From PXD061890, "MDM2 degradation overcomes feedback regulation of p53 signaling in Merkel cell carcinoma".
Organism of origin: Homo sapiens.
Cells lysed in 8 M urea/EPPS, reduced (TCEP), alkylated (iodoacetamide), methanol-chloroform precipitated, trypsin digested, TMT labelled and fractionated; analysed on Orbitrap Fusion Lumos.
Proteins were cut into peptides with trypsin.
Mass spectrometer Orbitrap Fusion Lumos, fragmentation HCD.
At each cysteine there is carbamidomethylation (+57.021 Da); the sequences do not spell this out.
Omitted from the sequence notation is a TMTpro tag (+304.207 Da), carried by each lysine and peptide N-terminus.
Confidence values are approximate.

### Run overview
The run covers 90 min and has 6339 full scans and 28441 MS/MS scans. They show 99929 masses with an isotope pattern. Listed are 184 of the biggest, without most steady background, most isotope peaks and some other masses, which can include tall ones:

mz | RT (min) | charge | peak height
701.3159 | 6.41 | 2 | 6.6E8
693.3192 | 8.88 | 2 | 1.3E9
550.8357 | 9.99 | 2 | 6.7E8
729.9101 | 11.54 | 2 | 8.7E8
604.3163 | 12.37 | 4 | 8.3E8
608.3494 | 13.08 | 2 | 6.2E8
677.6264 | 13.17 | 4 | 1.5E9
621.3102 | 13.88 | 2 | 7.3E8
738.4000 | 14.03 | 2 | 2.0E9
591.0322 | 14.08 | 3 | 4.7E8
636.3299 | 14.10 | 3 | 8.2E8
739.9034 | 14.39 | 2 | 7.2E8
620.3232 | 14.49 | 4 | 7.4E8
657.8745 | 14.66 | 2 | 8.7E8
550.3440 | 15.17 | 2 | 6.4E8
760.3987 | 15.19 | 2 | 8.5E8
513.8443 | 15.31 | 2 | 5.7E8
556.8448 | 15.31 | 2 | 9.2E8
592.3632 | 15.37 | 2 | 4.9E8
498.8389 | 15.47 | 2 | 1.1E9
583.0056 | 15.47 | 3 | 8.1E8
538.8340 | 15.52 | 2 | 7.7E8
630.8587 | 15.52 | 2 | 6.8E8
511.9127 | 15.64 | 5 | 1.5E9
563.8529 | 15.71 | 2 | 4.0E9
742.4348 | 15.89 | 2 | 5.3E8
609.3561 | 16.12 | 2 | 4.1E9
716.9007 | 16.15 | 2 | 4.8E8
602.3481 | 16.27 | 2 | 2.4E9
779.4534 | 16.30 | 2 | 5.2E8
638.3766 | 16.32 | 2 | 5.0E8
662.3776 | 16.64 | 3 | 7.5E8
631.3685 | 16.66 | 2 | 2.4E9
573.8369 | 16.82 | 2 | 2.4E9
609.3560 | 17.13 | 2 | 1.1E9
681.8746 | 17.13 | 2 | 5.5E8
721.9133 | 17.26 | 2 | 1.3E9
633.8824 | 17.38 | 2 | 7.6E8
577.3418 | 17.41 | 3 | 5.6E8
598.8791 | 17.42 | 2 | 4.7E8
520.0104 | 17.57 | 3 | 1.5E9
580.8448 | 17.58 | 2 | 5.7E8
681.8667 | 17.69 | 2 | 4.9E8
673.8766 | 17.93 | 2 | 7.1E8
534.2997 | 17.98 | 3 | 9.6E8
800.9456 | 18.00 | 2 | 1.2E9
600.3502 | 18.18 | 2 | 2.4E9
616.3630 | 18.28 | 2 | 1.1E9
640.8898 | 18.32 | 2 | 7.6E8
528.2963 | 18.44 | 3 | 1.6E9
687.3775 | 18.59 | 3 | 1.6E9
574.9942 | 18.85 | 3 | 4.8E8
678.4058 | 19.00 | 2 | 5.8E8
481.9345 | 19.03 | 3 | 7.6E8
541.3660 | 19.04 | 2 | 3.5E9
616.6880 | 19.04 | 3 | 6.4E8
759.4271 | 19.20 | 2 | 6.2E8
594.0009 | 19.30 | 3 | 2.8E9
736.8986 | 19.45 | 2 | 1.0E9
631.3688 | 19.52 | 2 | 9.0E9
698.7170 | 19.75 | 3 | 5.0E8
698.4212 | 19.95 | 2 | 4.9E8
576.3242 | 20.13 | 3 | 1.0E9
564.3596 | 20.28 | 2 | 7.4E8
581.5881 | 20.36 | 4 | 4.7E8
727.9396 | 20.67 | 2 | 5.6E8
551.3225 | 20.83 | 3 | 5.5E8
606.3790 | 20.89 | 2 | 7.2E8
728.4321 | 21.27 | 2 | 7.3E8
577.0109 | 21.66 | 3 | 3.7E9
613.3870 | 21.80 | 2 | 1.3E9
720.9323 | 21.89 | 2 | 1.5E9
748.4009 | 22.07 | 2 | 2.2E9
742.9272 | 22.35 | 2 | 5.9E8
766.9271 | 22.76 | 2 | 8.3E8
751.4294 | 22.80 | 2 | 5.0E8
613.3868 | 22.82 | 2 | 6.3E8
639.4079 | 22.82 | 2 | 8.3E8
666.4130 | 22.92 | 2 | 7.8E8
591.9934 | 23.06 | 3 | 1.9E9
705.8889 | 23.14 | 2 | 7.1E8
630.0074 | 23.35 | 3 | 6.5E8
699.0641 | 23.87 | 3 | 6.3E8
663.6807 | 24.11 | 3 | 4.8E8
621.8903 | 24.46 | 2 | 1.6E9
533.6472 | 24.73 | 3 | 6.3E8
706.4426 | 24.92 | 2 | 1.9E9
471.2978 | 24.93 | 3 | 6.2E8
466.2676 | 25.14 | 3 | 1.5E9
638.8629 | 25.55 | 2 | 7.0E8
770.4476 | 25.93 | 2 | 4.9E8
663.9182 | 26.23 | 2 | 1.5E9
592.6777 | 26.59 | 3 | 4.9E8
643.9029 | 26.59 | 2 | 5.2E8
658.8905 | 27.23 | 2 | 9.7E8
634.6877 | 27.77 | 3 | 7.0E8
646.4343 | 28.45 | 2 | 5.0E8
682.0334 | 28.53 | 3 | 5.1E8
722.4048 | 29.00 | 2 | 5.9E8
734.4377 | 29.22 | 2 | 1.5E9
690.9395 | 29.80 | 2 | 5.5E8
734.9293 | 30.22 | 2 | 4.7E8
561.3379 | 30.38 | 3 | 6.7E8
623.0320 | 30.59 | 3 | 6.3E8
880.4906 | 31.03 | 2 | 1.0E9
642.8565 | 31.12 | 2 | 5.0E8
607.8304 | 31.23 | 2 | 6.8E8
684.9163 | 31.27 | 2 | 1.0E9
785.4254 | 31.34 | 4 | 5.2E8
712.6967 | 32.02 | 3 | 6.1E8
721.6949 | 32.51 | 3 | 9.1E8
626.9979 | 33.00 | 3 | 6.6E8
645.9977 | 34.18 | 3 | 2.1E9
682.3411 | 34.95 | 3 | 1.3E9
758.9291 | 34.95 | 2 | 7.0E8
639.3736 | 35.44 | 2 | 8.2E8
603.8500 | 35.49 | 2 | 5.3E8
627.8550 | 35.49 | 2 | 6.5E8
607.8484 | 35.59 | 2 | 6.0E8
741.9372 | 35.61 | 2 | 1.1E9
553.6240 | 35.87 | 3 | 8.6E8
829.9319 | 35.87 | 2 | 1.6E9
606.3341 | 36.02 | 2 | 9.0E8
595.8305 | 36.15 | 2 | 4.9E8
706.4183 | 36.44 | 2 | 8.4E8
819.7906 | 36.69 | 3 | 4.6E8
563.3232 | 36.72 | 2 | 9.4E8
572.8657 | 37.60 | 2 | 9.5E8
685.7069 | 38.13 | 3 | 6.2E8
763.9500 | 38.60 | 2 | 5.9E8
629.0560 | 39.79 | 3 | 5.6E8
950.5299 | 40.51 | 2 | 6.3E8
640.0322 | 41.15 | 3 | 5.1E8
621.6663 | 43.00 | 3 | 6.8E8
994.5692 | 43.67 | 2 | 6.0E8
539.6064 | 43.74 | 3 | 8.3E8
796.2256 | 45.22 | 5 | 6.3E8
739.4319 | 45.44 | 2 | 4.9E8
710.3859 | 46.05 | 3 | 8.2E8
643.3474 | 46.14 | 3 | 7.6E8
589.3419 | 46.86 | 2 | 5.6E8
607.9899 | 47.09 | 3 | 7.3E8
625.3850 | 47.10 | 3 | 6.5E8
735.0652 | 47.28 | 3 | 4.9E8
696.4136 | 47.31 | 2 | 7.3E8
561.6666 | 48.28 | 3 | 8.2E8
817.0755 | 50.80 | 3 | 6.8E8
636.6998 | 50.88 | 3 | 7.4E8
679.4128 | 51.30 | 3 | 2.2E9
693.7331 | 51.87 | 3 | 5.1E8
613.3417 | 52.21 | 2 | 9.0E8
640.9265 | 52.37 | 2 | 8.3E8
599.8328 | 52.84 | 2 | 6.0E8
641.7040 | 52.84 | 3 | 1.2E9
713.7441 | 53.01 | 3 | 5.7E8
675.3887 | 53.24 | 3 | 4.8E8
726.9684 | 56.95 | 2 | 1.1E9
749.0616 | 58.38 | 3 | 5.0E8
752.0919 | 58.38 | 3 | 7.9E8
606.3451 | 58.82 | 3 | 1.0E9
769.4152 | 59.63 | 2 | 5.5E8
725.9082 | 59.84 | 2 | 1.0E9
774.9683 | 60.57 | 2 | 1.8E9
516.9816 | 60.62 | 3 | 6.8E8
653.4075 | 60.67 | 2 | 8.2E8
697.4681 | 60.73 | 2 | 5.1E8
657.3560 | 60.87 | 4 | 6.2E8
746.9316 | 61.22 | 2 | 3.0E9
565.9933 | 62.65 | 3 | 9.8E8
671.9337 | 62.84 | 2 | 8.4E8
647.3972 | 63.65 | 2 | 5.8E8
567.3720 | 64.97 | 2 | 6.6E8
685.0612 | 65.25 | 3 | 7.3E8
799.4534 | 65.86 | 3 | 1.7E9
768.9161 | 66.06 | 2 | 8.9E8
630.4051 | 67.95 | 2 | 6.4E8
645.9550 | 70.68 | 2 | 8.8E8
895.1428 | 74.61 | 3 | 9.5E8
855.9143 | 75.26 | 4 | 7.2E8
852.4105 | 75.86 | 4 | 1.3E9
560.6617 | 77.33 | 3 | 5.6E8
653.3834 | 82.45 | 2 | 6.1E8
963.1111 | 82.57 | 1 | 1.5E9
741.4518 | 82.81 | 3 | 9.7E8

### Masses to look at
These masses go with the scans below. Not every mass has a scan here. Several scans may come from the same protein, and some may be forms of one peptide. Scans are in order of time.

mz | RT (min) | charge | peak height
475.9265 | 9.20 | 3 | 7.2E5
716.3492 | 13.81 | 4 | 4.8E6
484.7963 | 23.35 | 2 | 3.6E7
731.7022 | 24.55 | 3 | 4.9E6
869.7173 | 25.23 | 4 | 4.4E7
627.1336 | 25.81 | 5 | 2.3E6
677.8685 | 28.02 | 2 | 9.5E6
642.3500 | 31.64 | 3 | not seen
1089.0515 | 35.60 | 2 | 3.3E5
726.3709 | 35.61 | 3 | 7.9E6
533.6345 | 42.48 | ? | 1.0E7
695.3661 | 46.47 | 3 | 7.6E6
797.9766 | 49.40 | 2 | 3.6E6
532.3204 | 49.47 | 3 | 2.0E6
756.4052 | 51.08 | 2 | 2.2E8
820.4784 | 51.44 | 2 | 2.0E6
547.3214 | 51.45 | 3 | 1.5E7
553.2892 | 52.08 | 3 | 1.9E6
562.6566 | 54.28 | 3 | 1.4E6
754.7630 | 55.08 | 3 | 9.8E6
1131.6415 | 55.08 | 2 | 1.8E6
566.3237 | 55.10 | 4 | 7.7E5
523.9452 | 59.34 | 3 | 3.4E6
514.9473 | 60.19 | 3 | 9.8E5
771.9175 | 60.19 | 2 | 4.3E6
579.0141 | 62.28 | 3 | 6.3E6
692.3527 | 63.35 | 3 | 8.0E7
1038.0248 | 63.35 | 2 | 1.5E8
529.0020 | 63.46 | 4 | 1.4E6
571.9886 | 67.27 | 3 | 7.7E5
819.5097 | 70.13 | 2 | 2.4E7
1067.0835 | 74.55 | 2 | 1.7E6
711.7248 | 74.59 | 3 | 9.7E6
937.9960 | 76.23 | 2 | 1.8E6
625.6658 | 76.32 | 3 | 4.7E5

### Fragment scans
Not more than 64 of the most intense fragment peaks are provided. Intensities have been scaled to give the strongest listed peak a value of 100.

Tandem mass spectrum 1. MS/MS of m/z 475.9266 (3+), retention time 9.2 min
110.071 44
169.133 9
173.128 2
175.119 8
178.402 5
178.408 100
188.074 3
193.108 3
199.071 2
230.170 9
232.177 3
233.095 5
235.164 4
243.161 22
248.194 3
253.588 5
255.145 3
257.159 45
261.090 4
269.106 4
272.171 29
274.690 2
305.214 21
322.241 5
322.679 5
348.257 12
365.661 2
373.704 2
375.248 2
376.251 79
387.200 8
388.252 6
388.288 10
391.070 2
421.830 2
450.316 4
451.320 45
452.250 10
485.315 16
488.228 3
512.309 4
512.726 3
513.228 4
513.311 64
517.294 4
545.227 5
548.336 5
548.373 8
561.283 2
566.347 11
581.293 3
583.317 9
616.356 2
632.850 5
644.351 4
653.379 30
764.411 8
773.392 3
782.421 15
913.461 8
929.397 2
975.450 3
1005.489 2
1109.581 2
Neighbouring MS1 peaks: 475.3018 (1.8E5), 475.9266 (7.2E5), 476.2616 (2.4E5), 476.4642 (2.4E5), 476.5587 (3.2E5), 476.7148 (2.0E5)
Candidates, best first:
1. AHMESDK | 0.99
From: Nuclear pore complex protein Nup98-Nup96 (NUP98, P52948)
Marked peaks:
451.320 → y1 +K
566.347 → y2 +D
653.379 → y3 +S
782.421 → y4 +E
913.461 → y5 +M
376.251 → b1 +A
513.311 → b2 +H
257.159 → b2²⁺
644.351 → b3 +M
322.679 → b3²⁺
773.392 → b4 +E
387.200 → b4²⁺
975.450 → b6 +SD
488.228 → b6²⁺
548.336 → y2-H2O
764.411 → y4-H2O
348.257 → a1
485.315 → a2
616.356 → a3
233.095 → ME-CO internal
261.090 → ME internal
269.106 → HM internal
110.071 → Imm-H
305.214 → tag ion

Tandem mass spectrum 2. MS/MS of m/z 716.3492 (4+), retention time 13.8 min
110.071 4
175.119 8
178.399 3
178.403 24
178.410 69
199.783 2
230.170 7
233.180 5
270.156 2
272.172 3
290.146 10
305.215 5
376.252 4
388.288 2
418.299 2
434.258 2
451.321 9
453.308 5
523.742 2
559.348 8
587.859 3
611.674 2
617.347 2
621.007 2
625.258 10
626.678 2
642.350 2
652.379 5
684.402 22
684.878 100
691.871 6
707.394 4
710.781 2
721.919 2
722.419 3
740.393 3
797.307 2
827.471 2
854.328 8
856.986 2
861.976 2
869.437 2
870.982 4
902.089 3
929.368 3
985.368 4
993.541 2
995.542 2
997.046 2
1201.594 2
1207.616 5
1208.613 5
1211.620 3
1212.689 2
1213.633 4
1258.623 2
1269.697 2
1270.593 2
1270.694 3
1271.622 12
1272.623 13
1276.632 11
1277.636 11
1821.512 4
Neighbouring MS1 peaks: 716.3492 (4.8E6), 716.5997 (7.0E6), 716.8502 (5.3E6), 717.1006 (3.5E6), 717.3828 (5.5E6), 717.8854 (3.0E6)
Candidates, best first:
1. APKPDGPGGGPGGSHMGGN[Deamidated]YGDDR | 0.95
From: RNA-binding protein FUS (FUS, P35637)
Marked peaks:
175.119 → y1 +R
290.146 → y2 +D
625.258 → y5 +YGD
797.307 → y7 +GN[Deamidated]
854.328 → y8 +G
985.368 → y9 +M
710.781 → y14²⁺
376.252 → b1 +A
453.308 → b3²⁺ +PK
559.348 → b5²⁺ +PD
587.859 → b6²⁺ +G
721.919 → b10²⁺
827.471 → b13²⁺ +PGG
870.982 → b14²⁺ +S
626.678 → b15³⁺ +H
684.402 → b9-H2O²⁺
861.976 → b14-H2O²⁺
110.071 → Imm-H
305.215 → tag ion
722.419 → b10²⁺+i

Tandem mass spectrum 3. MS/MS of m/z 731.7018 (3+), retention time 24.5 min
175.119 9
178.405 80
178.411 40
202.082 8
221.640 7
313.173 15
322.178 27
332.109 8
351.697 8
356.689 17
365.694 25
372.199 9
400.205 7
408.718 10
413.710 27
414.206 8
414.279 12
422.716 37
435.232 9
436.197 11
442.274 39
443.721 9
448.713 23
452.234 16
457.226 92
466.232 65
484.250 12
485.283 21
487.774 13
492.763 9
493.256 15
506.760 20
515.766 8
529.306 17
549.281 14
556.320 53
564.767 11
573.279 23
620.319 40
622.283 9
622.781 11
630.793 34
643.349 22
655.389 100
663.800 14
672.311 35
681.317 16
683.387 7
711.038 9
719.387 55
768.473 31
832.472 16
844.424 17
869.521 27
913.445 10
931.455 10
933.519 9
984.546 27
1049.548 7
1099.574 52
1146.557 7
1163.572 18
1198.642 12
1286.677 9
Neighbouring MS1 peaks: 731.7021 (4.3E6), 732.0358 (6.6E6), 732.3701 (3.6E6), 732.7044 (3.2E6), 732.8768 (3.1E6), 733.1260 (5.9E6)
Candidates, best first:
1. HSNSNSVDDTIVALNM[Oxidation]R | 0.99
From: Nuclear pore complex protein Nup98-Nup96 (NUP98, P52948)
Marked peaks:
175.119 → y1 +R
436.197 → y3 +NM[Oxidation]
549.281 → y4 +L
620.319 → y5 +A
719.387 → y6 +V
832.472 → y7 +I
933.519 → y8 +T
1163.572 → y10 +DD
442.274 → b1 +H
221.640 → b1²⁺
529.306 → b2 +S
643.349 → b3 +N
322.178 → b3²⁺
365.694 → b4²⁺ +S
844.424 → b5 +N
422.716 → b5²⁺
931.455 → b6 +S
466.232 → b6²⁺
515.766 → b7²⁺ +V
573.279 → b8²⁺ +D
630.793 → b9²⁺ +D
681.317 → b10²⁺ +T
372.199 → y3-CH4SO
485.283 → y4-CH4SO
556.320 → y5-CH4SO
655.389 → y6-CH4SO
768.473 → y7-CH4SO
869.521 → y8-CH4SO
984.546 → y9-CH4SO
1099.574 → y10-CH4SO
1146.557 → y10-NH3
1198.642 → y11-CH4SO
313.173 → b3-H2O²⁺
356.689 → b4-H2O²⁺
413.710 → b5-H2O²⁺
414.206 → b5-NH3²⁺
913.445 → b6-H2O
457.226 → b6-H2O²⁺
506.760 → b7-H2O²⁺
564.767 → b8-NH3²⁺
622.283 → b9-NH3²⁺
672.311 → b10-H2O²⁺
414.279 → a1
202.082 → SN internal
332.109 → DDT internal
622.781 → b9-NH3²⁺+i

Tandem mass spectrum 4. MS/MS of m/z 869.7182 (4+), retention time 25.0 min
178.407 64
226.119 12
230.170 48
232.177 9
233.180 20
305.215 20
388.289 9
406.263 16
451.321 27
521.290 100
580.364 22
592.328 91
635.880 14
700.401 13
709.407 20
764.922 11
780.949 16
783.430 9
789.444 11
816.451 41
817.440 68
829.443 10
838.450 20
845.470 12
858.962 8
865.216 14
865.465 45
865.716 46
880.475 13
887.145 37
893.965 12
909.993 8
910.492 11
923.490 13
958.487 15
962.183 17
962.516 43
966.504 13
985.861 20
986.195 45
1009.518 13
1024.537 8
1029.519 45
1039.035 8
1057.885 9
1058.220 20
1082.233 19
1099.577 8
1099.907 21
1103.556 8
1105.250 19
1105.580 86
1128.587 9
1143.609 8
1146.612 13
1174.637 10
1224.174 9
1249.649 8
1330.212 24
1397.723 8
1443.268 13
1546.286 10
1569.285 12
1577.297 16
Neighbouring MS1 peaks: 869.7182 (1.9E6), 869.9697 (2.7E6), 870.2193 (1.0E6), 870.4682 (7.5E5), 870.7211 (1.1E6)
Candidates, best first:
1. TDAPQPDVKEEEEEKEEEK | 0.99
From: Calnexin (CANX, P27824)
Marked peaks:
451.321 → y1 +K
580.364 → y2 +E
709.407 → y3 +E
838.450 → y4 +E
635.880 → y5²⁺ +K
700.401 → y6²⁺ +E
764.922 → y7²⁺ +E
829.443 → y8²⁺ +E
893.965 → y9²⁺ +E
958.487 → y10²⁺ +E
1174.637 → y11²⁺ +K
783.430 → y11³⁺
1224.174 → y12²⁺ +V
816.451 → y12³⁺
1330.212 → y14²⁺ +PD
887.145 → y14³⁺
962.183 → y16³⁺ +PQ
985.861 → y17³⁺ +A
406.263 → b1 +T
521.290 → b2 +D
592.328 → b3 +A
817.440 → b5 +PQ
1029.519 → b7 +PD
1128.587 → b8 +V
780.949 → b9²⁺ +K
845.470 → b10²⁺ +E
909.993 → b11²⁺ +E
1039.035 → b13²⁺ +EE
1103.556 → b14²⁺ +E
789.444 → a5
865.216 → p-H2O⁴⁺
865.465 → p-NH3⁴⁺
226.119 → PQ internal
305.215 → tag ion
865.716 → p-NH3⁴⁺+i
910.492 → b11²⁺+i
962.516 → y16³⁺+i
986.195 → y17³⁺+i

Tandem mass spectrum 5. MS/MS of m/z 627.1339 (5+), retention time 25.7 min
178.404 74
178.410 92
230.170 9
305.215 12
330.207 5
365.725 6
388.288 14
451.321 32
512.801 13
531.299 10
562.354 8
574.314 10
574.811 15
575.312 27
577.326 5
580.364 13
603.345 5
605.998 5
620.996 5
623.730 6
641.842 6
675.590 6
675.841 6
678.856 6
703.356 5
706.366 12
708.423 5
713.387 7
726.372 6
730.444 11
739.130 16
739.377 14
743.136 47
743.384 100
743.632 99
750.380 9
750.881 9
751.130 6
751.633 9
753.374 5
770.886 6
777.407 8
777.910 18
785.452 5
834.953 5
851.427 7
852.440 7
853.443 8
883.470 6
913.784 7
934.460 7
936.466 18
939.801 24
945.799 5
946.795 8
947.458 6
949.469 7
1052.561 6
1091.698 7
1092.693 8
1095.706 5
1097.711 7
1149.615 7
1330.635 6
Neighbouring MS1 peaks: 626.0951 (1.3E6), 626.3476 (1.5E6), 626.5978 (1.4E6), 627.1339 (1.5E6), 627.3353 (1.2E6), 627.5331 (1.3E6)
Candidates, best first:
1. DKGDEEEEGEEKLEEK plus a sodium ion in place of a proton (+21.982 Da), site not determined | 0.40
2. another sequence or form | 0.60
From: Calnexin (CANX, P27824), if the peptide is right
Marked peaks:
451.321 → y1 +K
580.364 → y2 +E
531.299 → y8³⁺
574.314 → y9³⁺ +E
703.356 → y12³⁺ +EEE
512.801 → b4²⁺
577.326 → b5²⁺ +E
641.842 → b6²⁺ +E
706.366 → b7²⁺ +E
770.886 → b8²⁺ +E
851.427 → b14³⁺
562.354 → y2-H2O
623.730 → p-NH3⁵⁺
305.215 → tag ion

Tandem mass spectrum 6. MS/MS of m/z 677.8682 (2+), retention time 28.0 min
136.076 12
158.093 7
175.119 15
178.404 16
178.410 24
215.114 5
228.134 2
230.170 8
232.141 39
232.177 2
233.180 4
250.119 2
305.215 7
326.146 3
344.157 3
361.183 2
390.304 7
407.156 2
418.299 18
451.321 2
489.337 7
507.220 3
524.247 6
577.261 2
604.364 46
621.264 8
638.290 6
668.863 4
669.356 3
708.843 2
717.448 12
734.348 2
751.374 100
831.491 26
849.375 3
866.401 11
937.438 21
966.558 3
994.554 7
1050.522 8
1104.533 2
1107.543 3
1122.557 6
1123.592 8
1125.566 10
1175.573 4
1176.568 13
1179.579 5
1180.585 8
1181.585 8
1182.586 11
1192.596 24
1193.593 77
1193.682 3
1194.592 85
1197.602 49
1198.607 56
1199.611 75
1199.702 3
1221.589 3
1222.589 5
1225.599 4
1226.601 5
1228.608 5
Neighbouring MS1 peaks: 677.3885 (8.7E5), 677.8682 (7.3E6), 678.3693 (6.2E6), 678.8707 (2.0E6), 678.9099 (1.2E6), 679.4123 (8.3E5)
Candidates, best first:
1. LADINYEGR | 0.99
From: Nuclear pore complex protein Nup98-Nup96 (NUP98, P52948)
Marked peaks:
175.119 → y1 +R
232.141 → y2 +G
361.183 → y3 +E
524.247 → y4 +Y
638.290 → y5 +N
751.374 → y6 +I
866.401 → y7 +D
937.438 → y8 +A
418.299 → b1 +L
489.337 → b2 +A
604.364 → b3 +D
717.448 → b4 +I
831.491 → b5 +N
994.554 → b6 +Y
1123.592 → b7 +E
158.093 → y1-NH3
215.114 → y2-NH3
344.157 → y3-NH3
507.220 → y4-NH3
621.264 → y5-NH3
734.348 → y6-NH3
849.375 → y7-NH3
390.304 → a1
966.558 → a6
668.863 → p-H2O²⁺
669.356 → p-NH3²⁺
228.134 → IN internal
407.156 → NYE internal
136.076 → Imm-Y
305.215 → tag ion

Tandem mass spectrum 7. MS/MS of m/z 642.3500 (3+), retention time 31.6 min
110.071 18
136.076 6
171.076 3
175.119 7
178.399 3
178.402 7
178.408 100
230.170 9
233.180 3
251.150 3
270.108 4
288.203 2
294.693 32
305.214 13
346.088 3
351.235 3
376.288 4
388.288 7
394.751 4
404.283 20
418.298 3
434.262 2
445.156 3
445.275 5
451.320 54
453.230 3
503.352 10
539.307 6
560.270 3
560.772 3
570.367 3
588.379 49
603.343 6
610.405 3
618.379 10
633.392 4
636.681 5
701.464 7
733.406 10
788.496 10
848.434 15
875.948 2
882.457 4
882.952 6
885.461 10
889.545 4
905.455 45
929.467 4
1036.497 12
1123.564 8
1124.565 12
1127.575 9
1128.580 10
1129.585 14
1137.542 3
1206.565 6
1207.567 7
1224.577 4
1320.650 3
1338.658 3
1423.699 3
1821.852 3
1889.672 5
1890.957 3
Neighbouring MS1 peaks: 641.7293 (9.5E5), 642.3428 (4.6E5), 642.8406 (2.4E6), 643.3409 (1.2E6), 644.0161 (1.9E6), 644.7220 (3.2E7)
Candidates, best first:
1. VVDDDGMTSLHK | 0.99
From: Ankyrin repeat domain-containing protein 39 (ANKRD39, Q53RE8)
Marked peaks:
451.320 → y1 +K
588.379 → y2 +H
294.693 → y2²⁺
701.464 → y3 +L
351.235 → y3²⁺
788.496 → y4 +S
394.751 → y4²⁺
889.545 → y5 +T
445.275 → y5²⁺
539.307 → y7²⁺ +GM
404.283 → b1 +V
503.352 → b2 +V
618.379 → b3 +D
733.406 → b4 +D
848.434 → b5 +D
905.455 → b6 +G
1036.497 → b7 +M
1137.542 → b8 +T
1224.577 → b9 +S
570.367 → y2-H2O
1206.565 → b9-H2O
376.288 → a1
251.150 → LH internal
346.088 → DDD internal
445.156 → VDDD internal
110.071 → Imm-H
305.214 → tag ion
1207.567 → b9-H2O+i

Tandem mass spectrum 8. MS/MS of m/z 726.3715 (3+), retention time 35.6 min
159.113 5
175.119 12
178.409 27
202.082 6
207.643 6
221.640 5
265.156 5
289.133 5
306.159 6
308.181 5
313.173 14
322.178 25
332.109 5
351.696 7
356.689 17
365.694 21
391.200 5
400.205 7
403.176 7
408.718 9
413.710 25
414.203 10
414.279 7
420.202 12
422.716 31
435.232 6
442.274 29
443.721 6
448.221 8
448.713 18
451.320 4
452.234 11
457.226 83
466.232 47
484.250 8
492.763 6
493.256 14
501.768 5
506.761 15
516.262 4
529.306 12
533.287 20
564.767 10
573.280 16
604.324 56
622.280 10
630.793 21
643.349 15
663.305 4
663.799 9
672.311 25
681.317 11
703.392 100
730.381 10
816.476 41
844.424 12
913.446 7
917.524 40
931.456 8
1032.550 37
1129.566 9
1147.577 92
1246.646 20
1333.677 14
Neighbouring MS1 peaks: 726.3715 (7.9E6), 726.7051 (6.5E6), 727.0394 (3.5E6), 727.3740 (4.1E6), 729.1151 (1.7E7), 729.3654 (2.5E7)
Relative to scan 3, this peptide measures about 15.99 Da lighter. Shared peaks include scan 3's b5, b5²⁺, b6, b6²⁺, b8²⁺, b9²⁺, b10²⁺ and y1. Moved by the same mass: that scan's y3 to 420.202, y4 to 533.287, y5 to 604.324, y6 to 703.392, y7 to 816.476.
Candidates, best first:
1. HSNSNSVDDTIVALNMR | 0.99
From: Nuclear pore complex protein Nup98-Nup96 (NUP98, P52948)
Marked peaks:
175.119 → y1 +R
306.159 → y2 +M
420.202 → y3 +N
533.287 → y4 +L
604.324 → y5 +A
703.392 → y6 +V
816.476 → y7 +I
917.524 → y8 +T
1032.550 → y9 +D
1147.577 → y10 +D
1246.646 → y11 +V
1333.677 → y12 +S
442.274 → b1 +H
221.640 → b1²⁺
529.306 → b2 +S
265.156 → b2²⁺
643.349 → b3 +N
322.178 → b3²⁺
730.381 → b4 +S
365.694 → b4²⁺
844.424 → b5 +N
422.716 → b5²⁺
931.456 → b6 +S
466.232 → b6²⁺
573.280 → b8²⁺ +VD
630.793 → b9²⁺ +D
681.317 → b10²⁺ +T
289.133 → y2-NH3
403.176 → y3-NH3
516.262 → y4-NH3
1129.566 → y10-H2O
313.173 → b3-H2O²⁺
356.689 → b4-H2O²⁺
413.710 → b5-H2O²⁺
414.203 → b5-NH3²⁺
913.446 → b6-H2O
457.226 → b6-H2O²⁺
506.761 → b7-H2O²⁺
564.767 → b8-NH3²⁺
622.280 → b9-NH3²⁺
672.311 → b10-H2O²⁺
414.279 → a1
202.082 → SN internal
332.109 → DDT internal

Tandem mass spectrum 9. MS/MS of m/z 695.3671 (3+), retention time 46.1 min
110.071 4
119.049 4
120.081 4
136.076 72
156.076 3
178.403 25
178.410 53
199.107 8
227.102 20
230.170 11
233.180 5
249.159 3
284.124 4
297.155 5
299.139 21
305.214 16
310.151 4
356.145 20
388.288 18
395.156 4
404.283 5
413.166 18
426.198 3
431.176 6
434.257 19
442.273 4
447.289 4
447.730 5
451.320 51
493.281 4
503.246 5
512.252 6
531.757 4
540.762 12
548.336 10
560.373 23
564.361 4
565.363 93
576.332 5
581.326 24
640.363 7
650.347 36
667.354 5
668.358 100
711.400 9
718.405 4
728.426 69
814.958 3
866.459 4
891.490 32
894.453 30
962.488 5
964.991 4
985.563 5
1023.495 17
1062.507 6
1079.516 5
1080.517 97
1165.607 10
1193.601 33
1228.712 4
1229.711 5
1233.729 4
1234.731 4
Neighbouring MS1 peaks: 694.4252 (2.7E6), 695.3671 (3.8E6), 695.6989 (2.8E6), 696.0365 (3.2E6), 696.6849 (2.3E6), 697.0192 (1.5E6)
Candidates, best first:
1. EFSPEEGLYYNK | 0.99
From: Erythroid differentiation-related factor 1 (EDRF1, Q3B7T1)
Marked peaks:
451.320 → y1 +K
565.363 → y2 +N
728.426 → y3 +Y
891.490 → y4 +Y
434.257 → b1 +E
581.326 → b2 +F
668.358 → b3 +S
894.453 → b5 +PE
1023.495 → b6 +E
1080.517 → b7 +G
1193.601 → b8 +L
548.336 → y2-NH3
711.400 → y3-NH3
650.347 → b3-H2O
1062.507 → b7-H2O
640.363 → a3
866.459 → a5
1165.607 → a8
199.107 → PE-CO internal
227.102 → PE internal
356.145 → PEE internal
413.166 → PEEG internal
120.081 → Imm-F
136.076 → Imm-Y
305.214 → tag ion

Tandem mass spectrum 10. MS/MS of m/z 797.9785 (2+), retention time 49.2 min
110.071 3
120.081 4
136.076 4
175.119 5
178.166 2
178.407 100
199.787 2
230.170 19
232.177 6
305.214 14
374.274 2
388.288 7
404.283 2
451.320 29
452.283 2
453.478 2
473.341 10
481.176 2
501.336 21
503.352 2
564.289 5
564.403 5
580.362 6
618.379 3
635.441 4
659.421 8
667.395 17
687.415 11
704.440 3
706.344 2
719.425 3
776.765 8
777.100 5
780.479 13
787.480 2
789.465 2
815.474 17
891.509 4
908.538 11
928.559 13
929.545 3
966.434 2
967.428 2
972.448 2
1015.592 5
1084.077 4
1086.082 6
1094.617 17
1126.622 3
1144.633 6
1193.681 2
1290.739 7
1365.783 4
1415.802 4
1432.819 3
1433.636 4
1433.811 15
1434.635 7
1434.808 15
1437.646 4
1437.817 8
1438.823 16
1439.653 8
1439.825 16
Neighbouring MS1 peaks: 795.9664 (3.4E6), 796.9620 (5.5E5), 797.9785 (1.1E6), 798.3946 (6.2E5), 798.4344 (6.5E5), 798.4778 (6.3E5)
Candidates, best first:
1. PVWQLSEK | 0.99
From: Nuclear pore complex protein Nup98-Nup96 (NUP98, P52948)
Marked peaks:
451.320 → y1 +K
580.362 → y2 +E
667.395 → y3 +S
780.479 → y4 +L
908.538 → y5 +Q
1094.617 → y6 +W
1193.681 → y7 +V
501.336 → b2 +PV
687.415 → b3 +W
815.474 → b4 +Q
928.559 → b5 +L
1015.592 → b6 +S
1144.633 → b7 +E
891.509 → y5-NH3
1126.622 → b7-H2O
374.274 → a1
473.341 → a2
659.421 → a3
787.480 → a4
789.465 → p-NH3²⁺
305.214 → tag ion

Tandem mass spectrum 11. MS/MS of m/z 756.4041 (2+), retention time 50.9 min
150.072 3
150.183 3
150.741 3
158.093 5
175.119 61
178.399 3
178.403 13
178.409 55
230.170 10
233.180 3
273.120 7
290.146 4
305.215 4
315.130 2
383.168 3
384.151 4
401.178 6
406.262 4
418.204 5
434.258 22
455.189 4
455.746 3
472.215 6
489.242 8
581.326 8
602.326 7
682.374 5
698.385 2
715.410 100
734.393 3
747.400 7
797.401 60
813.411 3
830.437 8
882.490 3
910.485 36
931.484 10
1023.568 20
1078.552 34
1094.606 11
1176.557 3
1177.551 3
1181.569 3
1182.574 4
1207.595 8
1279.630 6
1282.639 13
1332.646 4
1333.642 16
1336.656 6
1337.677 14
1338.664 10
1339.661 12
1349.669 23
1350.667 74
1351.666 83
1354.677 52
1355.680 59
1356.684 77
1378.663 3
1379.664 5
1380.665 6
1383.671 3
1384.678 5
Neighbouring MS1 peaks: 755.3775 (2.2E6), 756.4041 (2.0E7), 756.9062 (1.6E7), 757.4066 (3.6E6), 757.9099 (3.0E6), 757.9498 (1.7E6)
Candidates, best first:
1. EFTDLLAQDR | 0.99
From: Transcription factor AP-2-alpha (TFAP2A, P05549) (or a close relative)
Marked peaks:
175.119 → y1 +R
290.146 → y2 +D
418.204 → y3 +Q
489.242 → y4 +A
602.326 → y5 +L
715.410 → y6 +L
830.437 → y7 +D
931.484 → y8 +T
1078.552 → y9 +F
434.258 → b1 +E
581.326 → b2 +F
682.374 → b3 +T
797.401 → b4 +D
910.485 → b5 +L
1023.568 → b6 +L
1094.606 → b7 +A
158.093 → y1-NH3
273.120 → y2-NH3
401.178 → y3-NH3
472.215 → y4-NH3
698.385 → y6-NH3
813.411 → y7-NH3
406.262 → a1
882.490 → a5
747.400 → p-H2O²⁺
315.130 → AQD internal
305.215 → tag ion

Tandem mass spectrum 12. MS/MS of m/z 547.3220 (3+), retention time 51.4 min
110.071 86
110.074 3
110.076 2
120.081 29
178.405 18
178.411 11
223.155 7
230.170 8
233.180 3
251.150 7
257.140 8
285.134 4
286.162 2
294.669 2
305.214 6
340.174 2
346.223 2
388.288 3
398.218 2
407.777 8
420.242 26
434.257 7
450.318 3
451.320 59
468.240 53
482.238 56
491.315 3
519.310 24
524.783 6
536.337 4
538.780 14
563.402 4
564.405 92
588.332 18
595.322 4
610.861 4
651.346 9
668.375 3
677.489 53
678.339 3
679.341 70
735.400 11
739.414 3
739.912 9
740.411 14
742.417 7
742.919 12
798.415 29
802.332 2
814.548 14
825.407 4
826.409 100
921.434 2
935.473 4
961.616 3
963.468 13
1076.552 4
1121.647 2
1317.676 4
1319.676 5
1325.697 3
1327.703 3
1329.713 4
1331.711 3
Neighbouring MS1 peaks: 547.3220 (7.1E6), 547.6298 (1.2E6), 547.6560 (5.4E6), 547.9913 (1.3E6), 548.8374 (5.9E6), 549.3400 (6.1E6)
Candidates, best first:
1. DVCFHLLK | 0.99
From: Nuclear pore complex protein Nup98-Nup96 (NUP98, P52948)
Marked peaks:
451.320 → y1 +K
564.405 → y2 +L
677.489 → y3 +L
814.548 → y4 +H
407.777 → y4²⁺
961.616 → y5 +F
1121.647 → y6 +C
610.861 → y7²⁺ +V
420.242 → b1 +D
519.310 → b2 +V
679.341 → b3 +C
826.409 → b4 +F
963.468 → b5 +H
482.238 → b5²⁺
1076.552 → b6 +L
538.780 → b6²⁺
595.322 → b7²⁺ +L
491.315 → a2
651.346 → a3
798.415 → a4
935.473 → a5
223.155 → HL-CO internal
251.150 → HL internal
257.140 → FH-CO internal
285.134 → FH internal
398.218 → FHL internal
110.071 → Imm-H
120.081 → Imm-F
305.214 → tag ion

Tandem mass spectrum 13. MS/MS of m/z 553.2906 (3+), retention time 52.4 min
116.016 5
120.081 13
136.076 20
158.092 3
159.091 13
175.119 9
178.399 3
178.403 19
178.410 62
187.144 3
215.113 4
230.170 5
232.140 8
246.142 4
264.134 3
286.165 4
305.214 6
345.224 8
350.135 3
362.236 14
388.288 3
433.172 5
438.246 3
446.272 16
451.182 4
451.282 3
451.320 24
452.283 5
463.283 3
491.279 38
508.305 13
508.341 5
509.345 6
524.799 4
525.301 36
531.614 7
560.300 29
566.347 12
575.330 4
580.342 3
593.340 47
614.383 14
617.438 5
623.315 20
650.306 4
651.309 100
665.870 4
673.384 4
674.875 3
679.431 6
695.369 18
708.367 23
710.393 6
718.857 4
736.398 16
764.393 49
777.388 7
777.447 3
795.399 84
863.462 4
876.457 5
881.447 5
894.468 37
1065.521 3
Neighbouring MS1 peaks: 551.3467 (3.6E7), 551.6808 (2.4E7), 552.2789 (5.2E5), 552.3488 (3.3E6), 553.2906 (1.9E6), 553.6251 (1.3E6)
Candidates, best first:
1. GECIVSDFTIGR | 0.99
From: Nuclear pore complex protein Nup98-Nup96 (NUP98, P52948)
Marked peaks:
175.119 → y1 +R
232.140 → y2 +G
345.224 → y3 +I
446.272 → y4 +T
593.340 → y5 +F
708.367 → y6 +D
795.399 → y7 +S
894.468 → y8 +V
362.236 → b1 +G
491.279 → b2 +E
651.309 → b3 +C
764.393 → b4 +I
863.462 → b5 +V
1065.521 → b7 +SD
158.092 → y1-NH3
215.113 → y2-NH3
575.330 → y5-H2O
777.388 → y7-H2O
876.457 → y8-H2O
463.283 → a2
623.315 → a3
736.398 → a4
350.135 → SDF internal
451.182 → SDFT internal
120.081 → Imm-F
305.214 → tag ion

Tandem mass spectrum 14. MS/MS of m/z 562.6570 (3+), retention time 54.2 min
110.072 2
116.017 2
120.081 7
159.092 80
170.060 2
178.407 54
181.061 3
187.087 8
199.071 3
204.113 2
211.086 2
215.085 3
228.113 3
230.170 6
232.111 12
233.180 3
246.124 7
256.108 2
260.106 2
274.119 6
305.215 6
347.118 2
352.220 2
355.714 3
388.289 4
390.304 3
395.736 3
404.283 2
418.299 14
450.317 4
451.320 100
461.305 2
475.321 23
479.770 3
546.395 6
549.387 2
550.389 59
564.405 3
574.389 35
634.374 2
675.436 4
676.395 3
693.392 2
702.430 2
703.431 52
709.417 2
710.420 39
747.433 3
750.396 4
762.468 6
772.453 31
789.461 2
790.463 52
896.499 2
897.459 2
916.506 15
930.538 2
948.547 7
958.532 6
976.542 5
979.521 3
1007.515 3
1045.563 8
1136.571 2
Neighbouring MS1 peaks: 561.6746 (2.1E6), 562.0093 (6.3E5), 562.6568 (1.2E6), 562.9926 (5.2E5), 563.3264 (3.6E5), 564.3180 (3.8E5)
Candidates, best first:
1. LGVESWCVK | 0.99
From: Protein prenyltransferase alpha subunit repeat-containing protein 1 (PTAR1, Q7Z6K3)
Marked peaks:
451.320 → y1 +K
550.389 → y2 +V
710.420 → y3 +C
355.714 → y3²⁺
896.499 → y4 +W
418.299 → b1 +L
475.321 → b2 +G
574.389 → b3 +V
703.431 → b4 +E
790.463 → b5 +S
976.542 → b6 +W
1136.571 → b7 +C
693.392 → y3-NH3
772.453 → b5-H2O
958.532 → b6-H2O
390.304 → a1
546.395 → a3
675.436 → a4
762.468 → a5
948.547 → a6
232.111 → CV-CO internal
246.124 → SW-CO internal
256.108 → SW-H2O internal
260.106 → CV internal
274.119 → SW internal
347.118 → WC internal
159.092 → Imm-W
305.215 → tag ion

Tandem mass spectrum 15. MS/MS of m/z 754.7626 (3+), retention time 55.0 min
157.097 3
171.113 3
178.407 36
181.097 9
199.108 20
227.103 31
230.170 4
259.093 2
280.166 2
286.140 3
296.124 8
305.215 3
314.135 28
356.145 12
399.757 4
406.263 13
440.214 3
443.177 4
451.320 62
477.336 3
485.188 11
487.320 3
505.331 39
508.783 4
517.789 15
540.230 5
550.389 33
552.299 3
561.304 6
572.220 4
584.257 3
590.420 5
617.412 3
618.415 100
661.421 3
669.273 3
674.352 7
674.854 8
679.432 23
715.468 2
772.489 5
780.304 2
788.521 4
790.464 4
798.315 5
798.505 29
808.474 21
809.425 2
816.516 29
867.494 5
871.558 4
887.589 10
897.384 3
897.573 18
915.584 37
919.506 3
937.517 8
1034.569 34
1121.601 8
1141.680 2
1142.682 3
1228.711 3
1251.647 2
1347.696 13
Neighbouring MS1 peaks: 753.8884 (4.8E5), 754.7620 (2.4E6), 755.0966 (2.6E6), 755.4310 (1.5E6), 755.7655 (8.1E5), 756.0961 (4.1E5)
Candidates, best first:
1. TVLPTVPESPEEEVK | 0.99
From: Zinc finger CCCH domain-containing protein 11A (ZC3H11A, O75152)
Marked peaks:
451.320 → y1 +K
550.389 → y2 +V
679.432 → y3 +E
808.474 → y4 +E
937.517 → y5 +E
1034.569 → y6 +P
517.789 → y6²⁺
1121.601 → y7 +S
561.304 → y7²⁺
1347.696 → y9 +PE
674.352 → y9²⁺
406.263 → b1 +T
505.331 → b2 +V
618.415 → b3 +L
715.468 → b4 +P
816.516 → b5 +T
915.584 → b6 +V
1141.680 → b8 +PE
1228.711 → b9 +S
661.421 → y3-H2O
790.464 → y4-H2O
919.506 → y5-H2O
508.783 → y6-H2O²⁺
552.299 → y7-H2O²⁺
487.320 → b2-H2O
798.505 → b5-H2O
897.573 → b6-H2O
477.336 → a2
590.420 → a3
788.521 → a5
887.589 → a6
171.113 → PT-CO internal
181.097 → PT-H2O internal
199.108 → PT internal
227.103 → PE internal
259.093 → EE internal
296.124 → PES-H2O internal
314.135 → PES internal
356.145 → PEE internal
443.177 → ESPE internal
485.188 → PEEE internal
540.230 → PESPE internal
584.257 → PEEEV internal
669.273 → PESPEE internal
305.215 → tag ion
674.854 → y9²⁺+i
1142.682 → b8+i

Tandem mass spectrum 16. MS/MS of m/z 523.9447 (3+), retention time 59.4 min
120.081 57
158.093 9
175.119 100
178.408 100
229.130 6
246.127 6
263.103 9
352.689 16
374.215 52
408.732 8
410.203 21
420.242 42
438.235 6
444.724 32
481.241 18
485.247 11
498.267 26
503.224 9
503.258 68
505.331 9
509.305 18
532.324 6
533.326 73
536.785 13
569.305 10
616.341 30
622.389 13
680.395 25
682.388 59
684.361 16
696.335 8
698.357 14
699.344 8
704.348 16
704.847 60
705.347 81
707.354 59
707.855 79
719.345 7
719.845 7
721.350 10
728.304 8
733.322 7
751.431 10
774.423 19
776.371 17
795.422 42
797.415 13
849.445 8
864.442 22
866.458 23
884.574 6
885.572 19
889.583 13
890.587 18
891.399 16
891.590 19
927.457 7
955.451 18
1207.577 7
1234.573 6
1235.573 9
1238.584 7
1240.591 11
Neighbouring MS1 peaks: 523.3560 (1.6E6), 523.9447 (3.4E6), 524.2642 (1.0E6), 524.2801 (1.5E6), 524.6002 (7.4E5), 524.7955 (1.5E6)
Candidates, best first:
1. GFLEDLAPPER and a sodium ion in place of a proton (+21.982 Da), position not fixed by the fragments | 0.90
From: Nuclear pore complex protein Nup98-Nup96 (NUP98, P52948)
Marked peaks:
175.119 → y1 +R
498.267 → y4 +PPE
569.305 → y5 +A
682.388 → y6 +L
410.203 → y7²⁺ +D[Cation:Na]
509.305 → b2 +GF
622.389 → b3 +L
751.431 → b4 +E
158.093 → y1-NH3
481.241 → y4-NH3
120.081 → Imm-F

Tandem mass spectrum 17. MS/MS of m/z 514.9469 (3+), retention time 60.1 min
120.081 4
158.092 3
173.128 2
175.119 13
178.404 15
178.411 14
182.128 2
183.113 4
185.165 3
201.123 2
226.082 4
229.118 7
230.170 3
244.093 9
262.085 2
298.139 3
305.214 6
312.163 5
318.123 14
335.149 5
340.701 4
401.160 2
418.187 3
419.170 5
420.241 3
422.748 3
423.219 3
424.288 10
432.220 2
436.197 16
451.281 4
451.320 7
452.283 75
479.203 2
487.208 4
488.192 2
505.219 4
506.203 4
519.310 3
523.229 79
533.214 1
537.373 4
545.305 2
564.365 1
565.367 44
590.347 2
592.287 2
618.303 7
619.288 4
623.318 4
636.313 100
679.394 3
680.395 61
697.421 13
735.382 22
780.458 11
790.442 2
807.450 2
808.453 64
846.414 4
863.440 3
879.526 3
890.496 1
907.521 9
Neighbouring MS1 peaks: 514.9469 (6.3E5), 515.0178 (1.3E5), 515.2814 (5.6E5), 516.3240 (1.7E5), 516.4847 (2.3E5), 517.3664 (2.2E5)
Candidates, best first:
1. FIDQVLSTCR | 0.99
From: Protein prenyltransferase alpha subunit repeat-containing protein 1 (PTAR1, Q7Z6K3)
Marked peaks:
175.119 → y1 +R
335.149 → y2 +C
436.197 → y3 +T
523.229 → y4 +S
636.313 → y5 +L
735.382 → y6 +V
863.440 → y7 +Q
432.220 → y7²⁺
452.283 → b1 +F
565.367 → b2 +I
680.395 → b3 +D
808.453 → b4 +Q
907.521 → b5 +V
158.092 → y1-NH3
318.123 → y2-NH3
418.187 → y3-H2O
419.170 → y3-NH3
505.219 → y4-H2O
506.203 → y4-NH3
618.303 → y5-H2O
619.288 → y5-NH3
846.414 → y7-NH3
423.219 → y7-H2O²⁺
790.442 → b4-H2O
890.496 → b5-NH3
424.288 → a1
537.373 → a2
780.458 → a4
879.526 → a5
173.128 → LS-CO internal
183.113 → LS-H2O internal
201.123 → LS internal
229.118 → ID internal
244.093 → DQ internal
262.085 → TC internal
120.081 → Imm-F
305.214 → tag ion

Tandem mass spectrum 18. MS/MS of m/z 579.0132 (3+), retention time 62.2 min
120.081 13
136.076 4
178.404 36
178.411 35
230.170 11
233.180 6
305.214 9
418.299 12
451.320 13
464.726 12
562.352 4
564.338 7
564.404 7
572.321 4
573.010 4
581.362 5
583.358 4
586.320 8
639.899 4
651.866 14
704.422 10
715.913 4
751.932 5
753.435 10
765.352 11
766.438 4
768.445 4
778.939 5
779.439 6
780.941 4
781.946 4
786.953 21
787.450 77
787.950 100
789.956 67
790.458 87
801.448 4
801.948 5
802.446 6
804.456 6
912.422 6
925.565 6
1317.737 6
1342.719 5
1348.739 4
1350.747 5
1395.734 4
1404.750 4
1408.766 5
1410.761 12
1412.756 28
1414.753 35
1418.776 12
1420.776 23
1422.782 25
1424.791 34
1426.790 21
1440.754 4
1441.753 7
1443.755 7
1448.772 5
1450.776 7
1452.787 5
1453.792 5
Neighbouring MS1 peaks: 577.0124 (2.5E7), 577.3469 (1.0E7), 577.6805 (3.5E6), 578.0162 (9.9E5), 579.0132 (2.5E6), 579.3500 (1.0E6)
Candidates, best first:
1. LYQTPLELK with a sodium ion in place of a proton (+21.982 Da) (unlocalised) | 0.40
2. another sequence or form | 0.60
From: Nuclear pore complex protein Nup98-Nup96 (NUP98, P52948), if the peptide is right
Marked peaks:
451.320 → y1 +K
564.404 → y2 +L
925.565 → y5 +PLE[Cation:Na]
1317.737 → y8 +YQT
418.299 → b1 +L
581.362 → b2 +Y
573.010 → p-H2O³⁺
136.076 → Imm-Y
305.214 → tag ion

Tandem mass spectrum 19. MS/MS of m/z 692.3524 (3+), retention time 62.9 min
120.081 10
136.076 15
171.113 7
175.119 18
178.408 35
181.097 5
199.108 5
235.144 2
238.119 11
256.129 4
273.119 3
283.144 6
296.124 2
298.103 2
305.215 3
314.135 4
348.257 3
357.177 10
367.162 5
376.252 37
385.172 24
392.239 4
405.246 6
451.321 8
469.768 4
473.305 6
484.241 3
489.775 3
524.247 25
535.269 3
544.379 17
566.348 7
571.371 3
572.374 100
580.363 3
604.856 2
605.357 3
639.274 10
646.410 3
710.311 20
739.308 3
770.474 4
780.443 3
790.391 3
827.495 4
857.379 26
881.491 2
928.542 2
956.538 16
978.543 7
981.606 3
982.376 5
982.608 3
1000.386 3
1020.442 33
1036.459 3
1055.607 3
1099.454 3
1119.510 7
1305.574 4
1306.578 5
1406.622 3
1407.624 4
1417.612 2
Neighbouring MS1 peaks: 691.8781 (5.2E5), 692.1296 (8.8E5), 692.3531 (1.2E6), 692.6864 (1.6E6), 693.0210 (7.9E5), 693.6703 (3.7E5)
Candidates, best first:
1. APVPTGEVYFADSFDR | 0.99
From: Calnexin (CANX, P27824)
Marked peaks:
175.119 → y1 +R
524.247 → y4 +SFD
639.274 → y5 +D
710.311 → y6 +A
857.379 → y7 +F
1020.442 → y8 +Y
1119.510 → y9 +V
1305.574 → y11 +GE
1406.622 → y12 +T
376.252 → b1 +A
473.305 → b2 +P
572.374 → b3 +V
770.474 → b5 +PT
827.495 → b6 +G
956.538 → b7 +E
1055.607 → b8 +V
273.119 → y2-NH3
348.257 → a1
544.379 → a3
928.542 → a7
171.113 → PT-CO internal
181.097 → PT-H2O internal
199.108 → PT internal
238.119 → PTG-H2O internal
256.129 → PTG internal
385.172 → PTGE internal
484.241 → PTGEV internal
120.081 → Imm-F
136.076 → Imm-Y
305.215 → tag ion
1306.578 → y11+i
1407.624 → y12+i

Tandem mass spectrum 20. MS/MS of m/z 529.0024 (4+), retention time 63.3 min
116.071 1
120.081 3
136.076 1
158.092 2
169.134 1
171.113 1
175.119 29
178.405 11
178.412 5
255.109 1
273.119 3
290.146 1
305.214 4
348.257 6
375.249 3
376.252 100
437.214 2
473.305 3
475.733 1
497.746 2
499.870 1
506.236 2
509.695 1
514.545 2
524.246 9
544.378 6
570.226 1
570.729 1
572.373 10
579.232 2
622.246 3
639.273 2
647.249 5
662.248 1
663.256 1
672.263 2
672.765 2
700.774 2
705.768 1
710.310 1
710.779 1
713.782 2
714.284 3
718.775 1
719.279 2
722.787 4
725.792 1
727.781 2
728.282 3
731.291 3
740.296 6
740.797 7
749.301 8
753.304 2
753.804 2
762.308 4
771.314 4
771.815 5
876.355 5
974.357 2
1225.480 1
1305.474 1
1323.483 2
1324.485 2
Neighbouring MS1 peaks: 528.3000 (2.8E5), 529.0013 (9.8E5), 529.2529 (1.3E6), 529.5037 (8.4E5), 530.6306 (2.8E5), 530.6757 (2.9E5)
Compared with scan 19, this peptide measures about 37.95 Da heavier. Shared peaks include scan 19's b1, b2, b3, y1, y4, y5 and y6.
Candidates, best first:
1. APVPTGEVYFADSFDR with a calcium ion in place of two protons (+37.947 Da) (unlocalised) | 0.90
From: Calnexin (CANX, P27824)
Marked peaks:
175.119 → y1 +R
290.146 → y2 +D
437.214 → y3 +F
524.246 → y4 +S
639.273 → y5 +D
710.310 → y6 +A
672.263 → y11²⁺
722.787 → y12²⁺ +T
771.314 → y13²⁺ +P
376.252 → b1 +A
473.305 → b2 +P
572.373 → b3 +V
158.092 → y1-NH3
273.119 → y2-NH3
506.236 → y4-H2O
622.246 → y5-NH3
663.256 → y11-H2O²⁺
713.782 → y12-H2O²⁺
762.308 → y13-H2O²⁺
348.257 → a1
544.378 → a3
120.081 → Imm-F
136.076 → Imm-Y
305.214 → tag ion
672.765 → y11²⁺+i
714.284 → y12-H2O²⁺+i
771.815 → y13²⁺+i

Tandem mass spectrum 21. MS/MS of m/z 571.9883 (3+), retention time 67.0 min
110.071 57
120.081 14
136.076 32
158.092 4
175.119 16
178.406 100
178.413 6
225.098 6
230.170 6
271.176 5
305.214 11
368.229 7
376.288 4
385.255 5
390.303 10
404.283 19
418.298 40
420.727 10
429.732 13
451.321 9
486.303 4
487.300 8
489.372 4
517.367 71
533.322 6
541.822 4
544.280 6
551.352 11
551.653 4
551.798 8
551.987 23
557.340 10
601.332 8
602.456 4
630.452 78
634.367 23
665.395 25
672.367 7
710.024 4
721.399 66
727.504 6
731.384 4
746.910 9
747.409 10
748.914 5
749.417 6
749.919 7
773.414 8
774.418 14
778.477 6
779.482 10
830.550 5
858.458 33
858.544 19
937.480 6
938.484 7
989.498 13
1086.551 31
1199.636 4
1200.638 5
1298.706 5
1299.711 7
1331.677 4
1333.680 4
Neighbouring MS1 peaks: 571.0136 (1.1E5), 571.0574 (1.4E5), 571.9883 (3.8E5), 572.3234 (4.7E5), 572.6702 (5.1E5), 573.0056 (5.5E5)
Candidates, best first:
1. VFNIYTDATPLR | 0.99
From: ATP-dependent RNA helicase DDX51 (DDX51, Q8N8A6)
Marked peaks:
175.119 → y1 +R
385.255 → y3 +PL
486.303 → y4 +T
557.340 → y5 +A
672.367 → y6 +D
773.414 → y7 +T
404.283 → b1 +V
551.352 → b2 +F
665.395 → b3 +N
778.477 → b4 +I
158.092 → y1-NH3
271.176 → y2-NH3
368.229 → y3-NH3
376.288 → a1
120.081 → Imm-F
136.076 → Imm-Y
305.214 → tag ion
Looks chimeric with: IVLPMHSFAQLR/3 at m/z 572.67, with y4 487.300, b2 517.367, b3 630.452, y5 634.367, y6 721.399, b4 727.504, y7 858.458, b5 858.544, y8 989.498, y9 1086.551, y10 1199.636, y11 1298.706

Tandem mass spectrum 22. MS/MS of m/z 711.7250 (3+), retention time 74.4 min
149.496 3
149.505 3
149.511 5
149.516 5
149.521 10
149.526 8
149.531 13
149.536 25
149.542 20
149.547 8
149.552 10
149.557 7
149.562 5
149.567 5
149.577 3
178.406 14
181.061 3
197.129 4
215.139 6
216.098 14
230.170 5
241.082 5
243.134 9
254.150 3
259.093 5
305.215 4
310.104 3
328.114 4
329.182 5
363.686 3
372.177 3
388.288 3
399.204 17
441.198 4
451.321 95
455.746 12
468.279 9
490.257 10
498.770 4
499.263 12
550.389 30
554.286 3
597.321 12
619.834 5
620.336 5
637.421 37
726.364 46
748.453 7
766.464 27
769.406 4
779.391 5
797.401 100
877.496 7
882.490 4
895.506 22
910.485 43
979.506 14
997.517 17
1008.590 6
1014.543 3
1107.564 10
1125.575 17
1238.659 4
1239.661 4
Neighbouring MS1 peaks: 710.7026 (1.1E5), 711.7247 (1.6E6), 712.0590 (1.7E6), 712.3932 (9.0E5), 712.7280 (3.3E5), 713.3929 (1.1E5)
Candidates, best first:
1. YEEALSQLEESVK | 0.99
From: ATP-dependent RNA helicase DDX51 (DDX51, Q8N8A6)
Marked peaks:
451.321 → y1 +K
550.389 → y2 +V
637.421 → y3 +S
766.464 → y4 +E
895.506 → y5 +E
1008.590 → y6 +L
468.279 → b1 +Y
597.321 → b2 +E
726.364 → b3 +E
797.401 → b4 +A
910.485 → b5 +L
997.517 → b6 +S
1125.575 → b7 +Q
1238.659 → b8 +L
748.453 → y4-H2O
877.496 → y5-H2O
779.391 → b4-H2O
979.506 → b6-H2O
1107.564 → b7-H2O
769.406 → a4
882.490 → a5
215.139 → LE-CO internal
216.098 → SQ internal
241.082 → EE-H2O internal
243.134 → LE internal
259.093 → EE internal
329.182 → LSQ internal
372.177 → LEE internal
305.215 → tag ion
1239.661 → b8+i

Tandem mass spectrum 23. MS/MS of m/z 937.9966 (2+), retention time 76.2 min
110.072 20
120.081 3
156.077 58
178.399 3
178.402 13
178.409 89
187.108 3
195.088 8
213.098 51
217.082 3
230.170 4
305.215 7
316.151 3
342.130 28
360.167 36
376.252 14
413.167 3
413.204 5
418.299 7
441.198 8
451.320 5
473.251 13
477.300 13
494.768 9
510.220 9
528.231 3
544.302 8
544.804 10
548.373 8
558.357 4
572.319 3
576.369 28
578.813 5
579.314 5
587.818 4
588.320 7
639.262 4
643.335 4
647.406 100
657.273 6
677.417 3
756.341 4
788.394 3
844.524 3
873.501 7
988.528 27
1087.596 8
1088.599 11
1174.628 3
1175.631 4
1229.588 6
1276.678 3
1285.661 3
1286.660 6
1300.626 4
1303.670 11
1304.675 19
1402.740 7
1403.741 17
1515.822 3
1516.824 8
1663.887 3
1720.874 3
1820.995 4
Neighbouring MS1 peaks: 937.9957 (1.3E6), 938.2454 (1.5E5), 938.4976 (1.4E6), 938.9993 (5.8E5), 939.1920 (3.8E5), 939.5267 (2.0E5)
Candidates, best first:
1. ATVAPEDVSEVIFGH | 0.99
From: Acetyl-CoA acetyltransferase, cytosolic (ACAT2, Q9BWD1)
Marked peaks:
156.077 → y1 +H
213.098 → y2 +G
360.167 → y3 +F
473.251 → y4 +I
572.319 → y5 +V
788.394 → y7 +SE
376.252 → b1 +A
477.300 → b2 +T
576.369 → b3 +V
647.406 → b4 +A
873.501 → b6 +PE
988.528 → b7 +D
1087.596 → b8 +V
1174.628 → b9 +S
1303.670 → b10 +E
1402.740 → b11 +V
1515.822 → b12 +I
195.088 → y2-H2O
558.357 → b3-H2O
1285.661 → b10-H2O
548.373 → a3
187.108 → VS internal
217.082 → SE internal
316.151 → VSE internal
342.130 → PED internal
413.167 → APED internal
441.198 → PEDV internal
528.231 → PEDVS internal
657.273 → PEDVSE internal
110.072 → Imm-H
120.081 → Imm-F
305.215 → tag ion
1088.599 → b8+i
1175.631 → b9+i

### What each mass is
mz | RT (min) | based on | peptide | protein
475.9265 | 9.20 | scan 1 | AHMESDK | NUP98
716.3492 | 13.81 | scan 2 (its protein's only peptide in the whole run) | APKPDGPGGGPGGSHMGGN[Deamidated]YGDDR | FUS (rests on one peptide)
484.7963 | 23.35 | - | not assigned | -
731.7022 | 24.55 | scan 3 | HSNSNSVDDTIVALNM[Oxidation]R | NUP98
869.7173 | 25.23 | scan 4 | TDAPQPDVKEEEEEKEEEK | CANX
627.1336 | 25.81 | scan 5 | DKGDEEEEGEEKLEEK and a sodium ion in place of a proton (+21.982 Da), position not fixed by the fragments (only a guess) | CANX, if the peptide is right
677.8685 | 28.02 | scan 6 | LADINYEGR | NUP98
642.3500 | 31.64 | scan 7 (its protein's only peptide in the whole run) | VVDDDGMTSLHK | ANKRD39 (rests on one peptide)
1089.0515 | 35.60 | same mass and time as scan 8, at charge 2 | HSNSNSVDDTIVALNMR | NUP98
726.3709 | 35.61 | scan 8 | HSNSNSVDDTIVALNMR | NUP98
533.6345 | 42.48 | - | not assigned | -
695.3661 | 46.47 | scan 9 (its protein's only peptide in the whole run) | EFSPEEGLYYNK | EDRF1 (rests on one peptide)
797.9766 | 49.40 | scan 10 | PVWQLSEK | NUP98
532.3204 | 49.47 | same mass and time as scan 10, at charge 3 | PVWQLSEK | NUP98
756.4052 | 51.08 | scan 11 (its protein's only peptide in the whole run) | EFTDLLAQDR | TFAP2A (or a close relative) (rests on one peptide)
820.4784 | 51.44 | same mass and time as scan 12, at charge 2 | DVCFHLLK | NUP98
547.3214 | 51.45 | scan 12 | DVCFHLLK | NUP98
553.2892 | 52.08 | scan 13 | GECIVSDFTIGR | NUP98
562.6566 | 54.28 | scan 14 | LGVESWCVK | PTAR1
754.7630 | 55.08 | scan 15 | TVLPTVPESPEEEVK | ZC3H11A
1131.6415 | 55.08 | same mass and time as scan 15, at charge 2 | TVLPTVPESPEEEVK | ZC3H11A
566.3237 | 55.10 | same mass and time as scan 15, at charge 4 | TVLPTVPESPEEEVK | ZC3H11A
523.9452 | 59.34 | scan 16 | GFLEDLAPPER + a sodium ion in place of a proton (+21.982 Da) (site open) | NUP98
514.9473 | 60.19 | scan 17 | FIDQVLSTCR | PTAR1
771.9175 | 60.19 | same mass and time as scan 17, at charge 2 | FIDQVLSTCR | PTAR1
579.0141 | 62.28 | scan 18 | LYQTPLELK plus a sodium ion in place of a proton (+21.982 Da), site not determined (only a guess) | NUP98, if the peptide is right
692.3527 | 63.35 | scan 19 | APVPTGEVYFADSFDR | CANX
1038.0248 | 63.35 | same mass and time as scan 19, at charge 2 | APVPTGEVYFADSFDR | CANX
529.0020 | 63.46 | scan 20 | APVPTGEVYFADSFDR with a calcium ion in place of two protons (+37.947 Da) (unlocalised) | CANX
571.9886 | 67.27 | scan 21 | VFNIYTDATPLR | DDX51
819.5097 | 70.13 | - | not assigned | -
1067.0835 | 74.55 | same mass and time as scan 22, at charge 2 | YEEALSQLEESVK | DDX51
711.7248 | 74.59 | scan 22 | YEEALSQLEESVK | DDX51
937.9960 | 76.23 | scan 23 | ATVAPEDVSEVIFGH | ACAT2
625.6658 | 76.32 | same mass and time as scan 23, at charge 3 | ATVAPEDVSEVIFGH | ACAT2

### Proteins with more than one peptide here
- Scans 1, 3, 6, 8, 10, 12, 13 and 16: 7 peptides of Nuclear pore complex protein Nup98-Nup96 (NUP98, P52948). These scans cover residues 678-694, 758-769, 843-851, 1406-1413, 1490-1497, 1624-1630 and 1669-1679 of its 1817 residues. Scan 18 may belong here too.
- Scans 4, 19 and 20: 2 peptides of Calnexin (CANX, P27824). These scans cover residues 62-77 and 517-535 of its 592 residues. Scan 5 may belong here too.
- Scans 14 and 17: 2 peptides of Protein prenyltransferase alpha subunit repeat-containing protein 1 (PTAR1, Q7Z6K3). These scans cover residues 54-62 and 373-382 of its 402 residues.
- Scans 21 and 22: 2 peptides of ATP-dependent RNA helicase DDX51 (DDX51, Q8N8A6). These scans cover residues 300-311 and 646-658 of its 666 residues.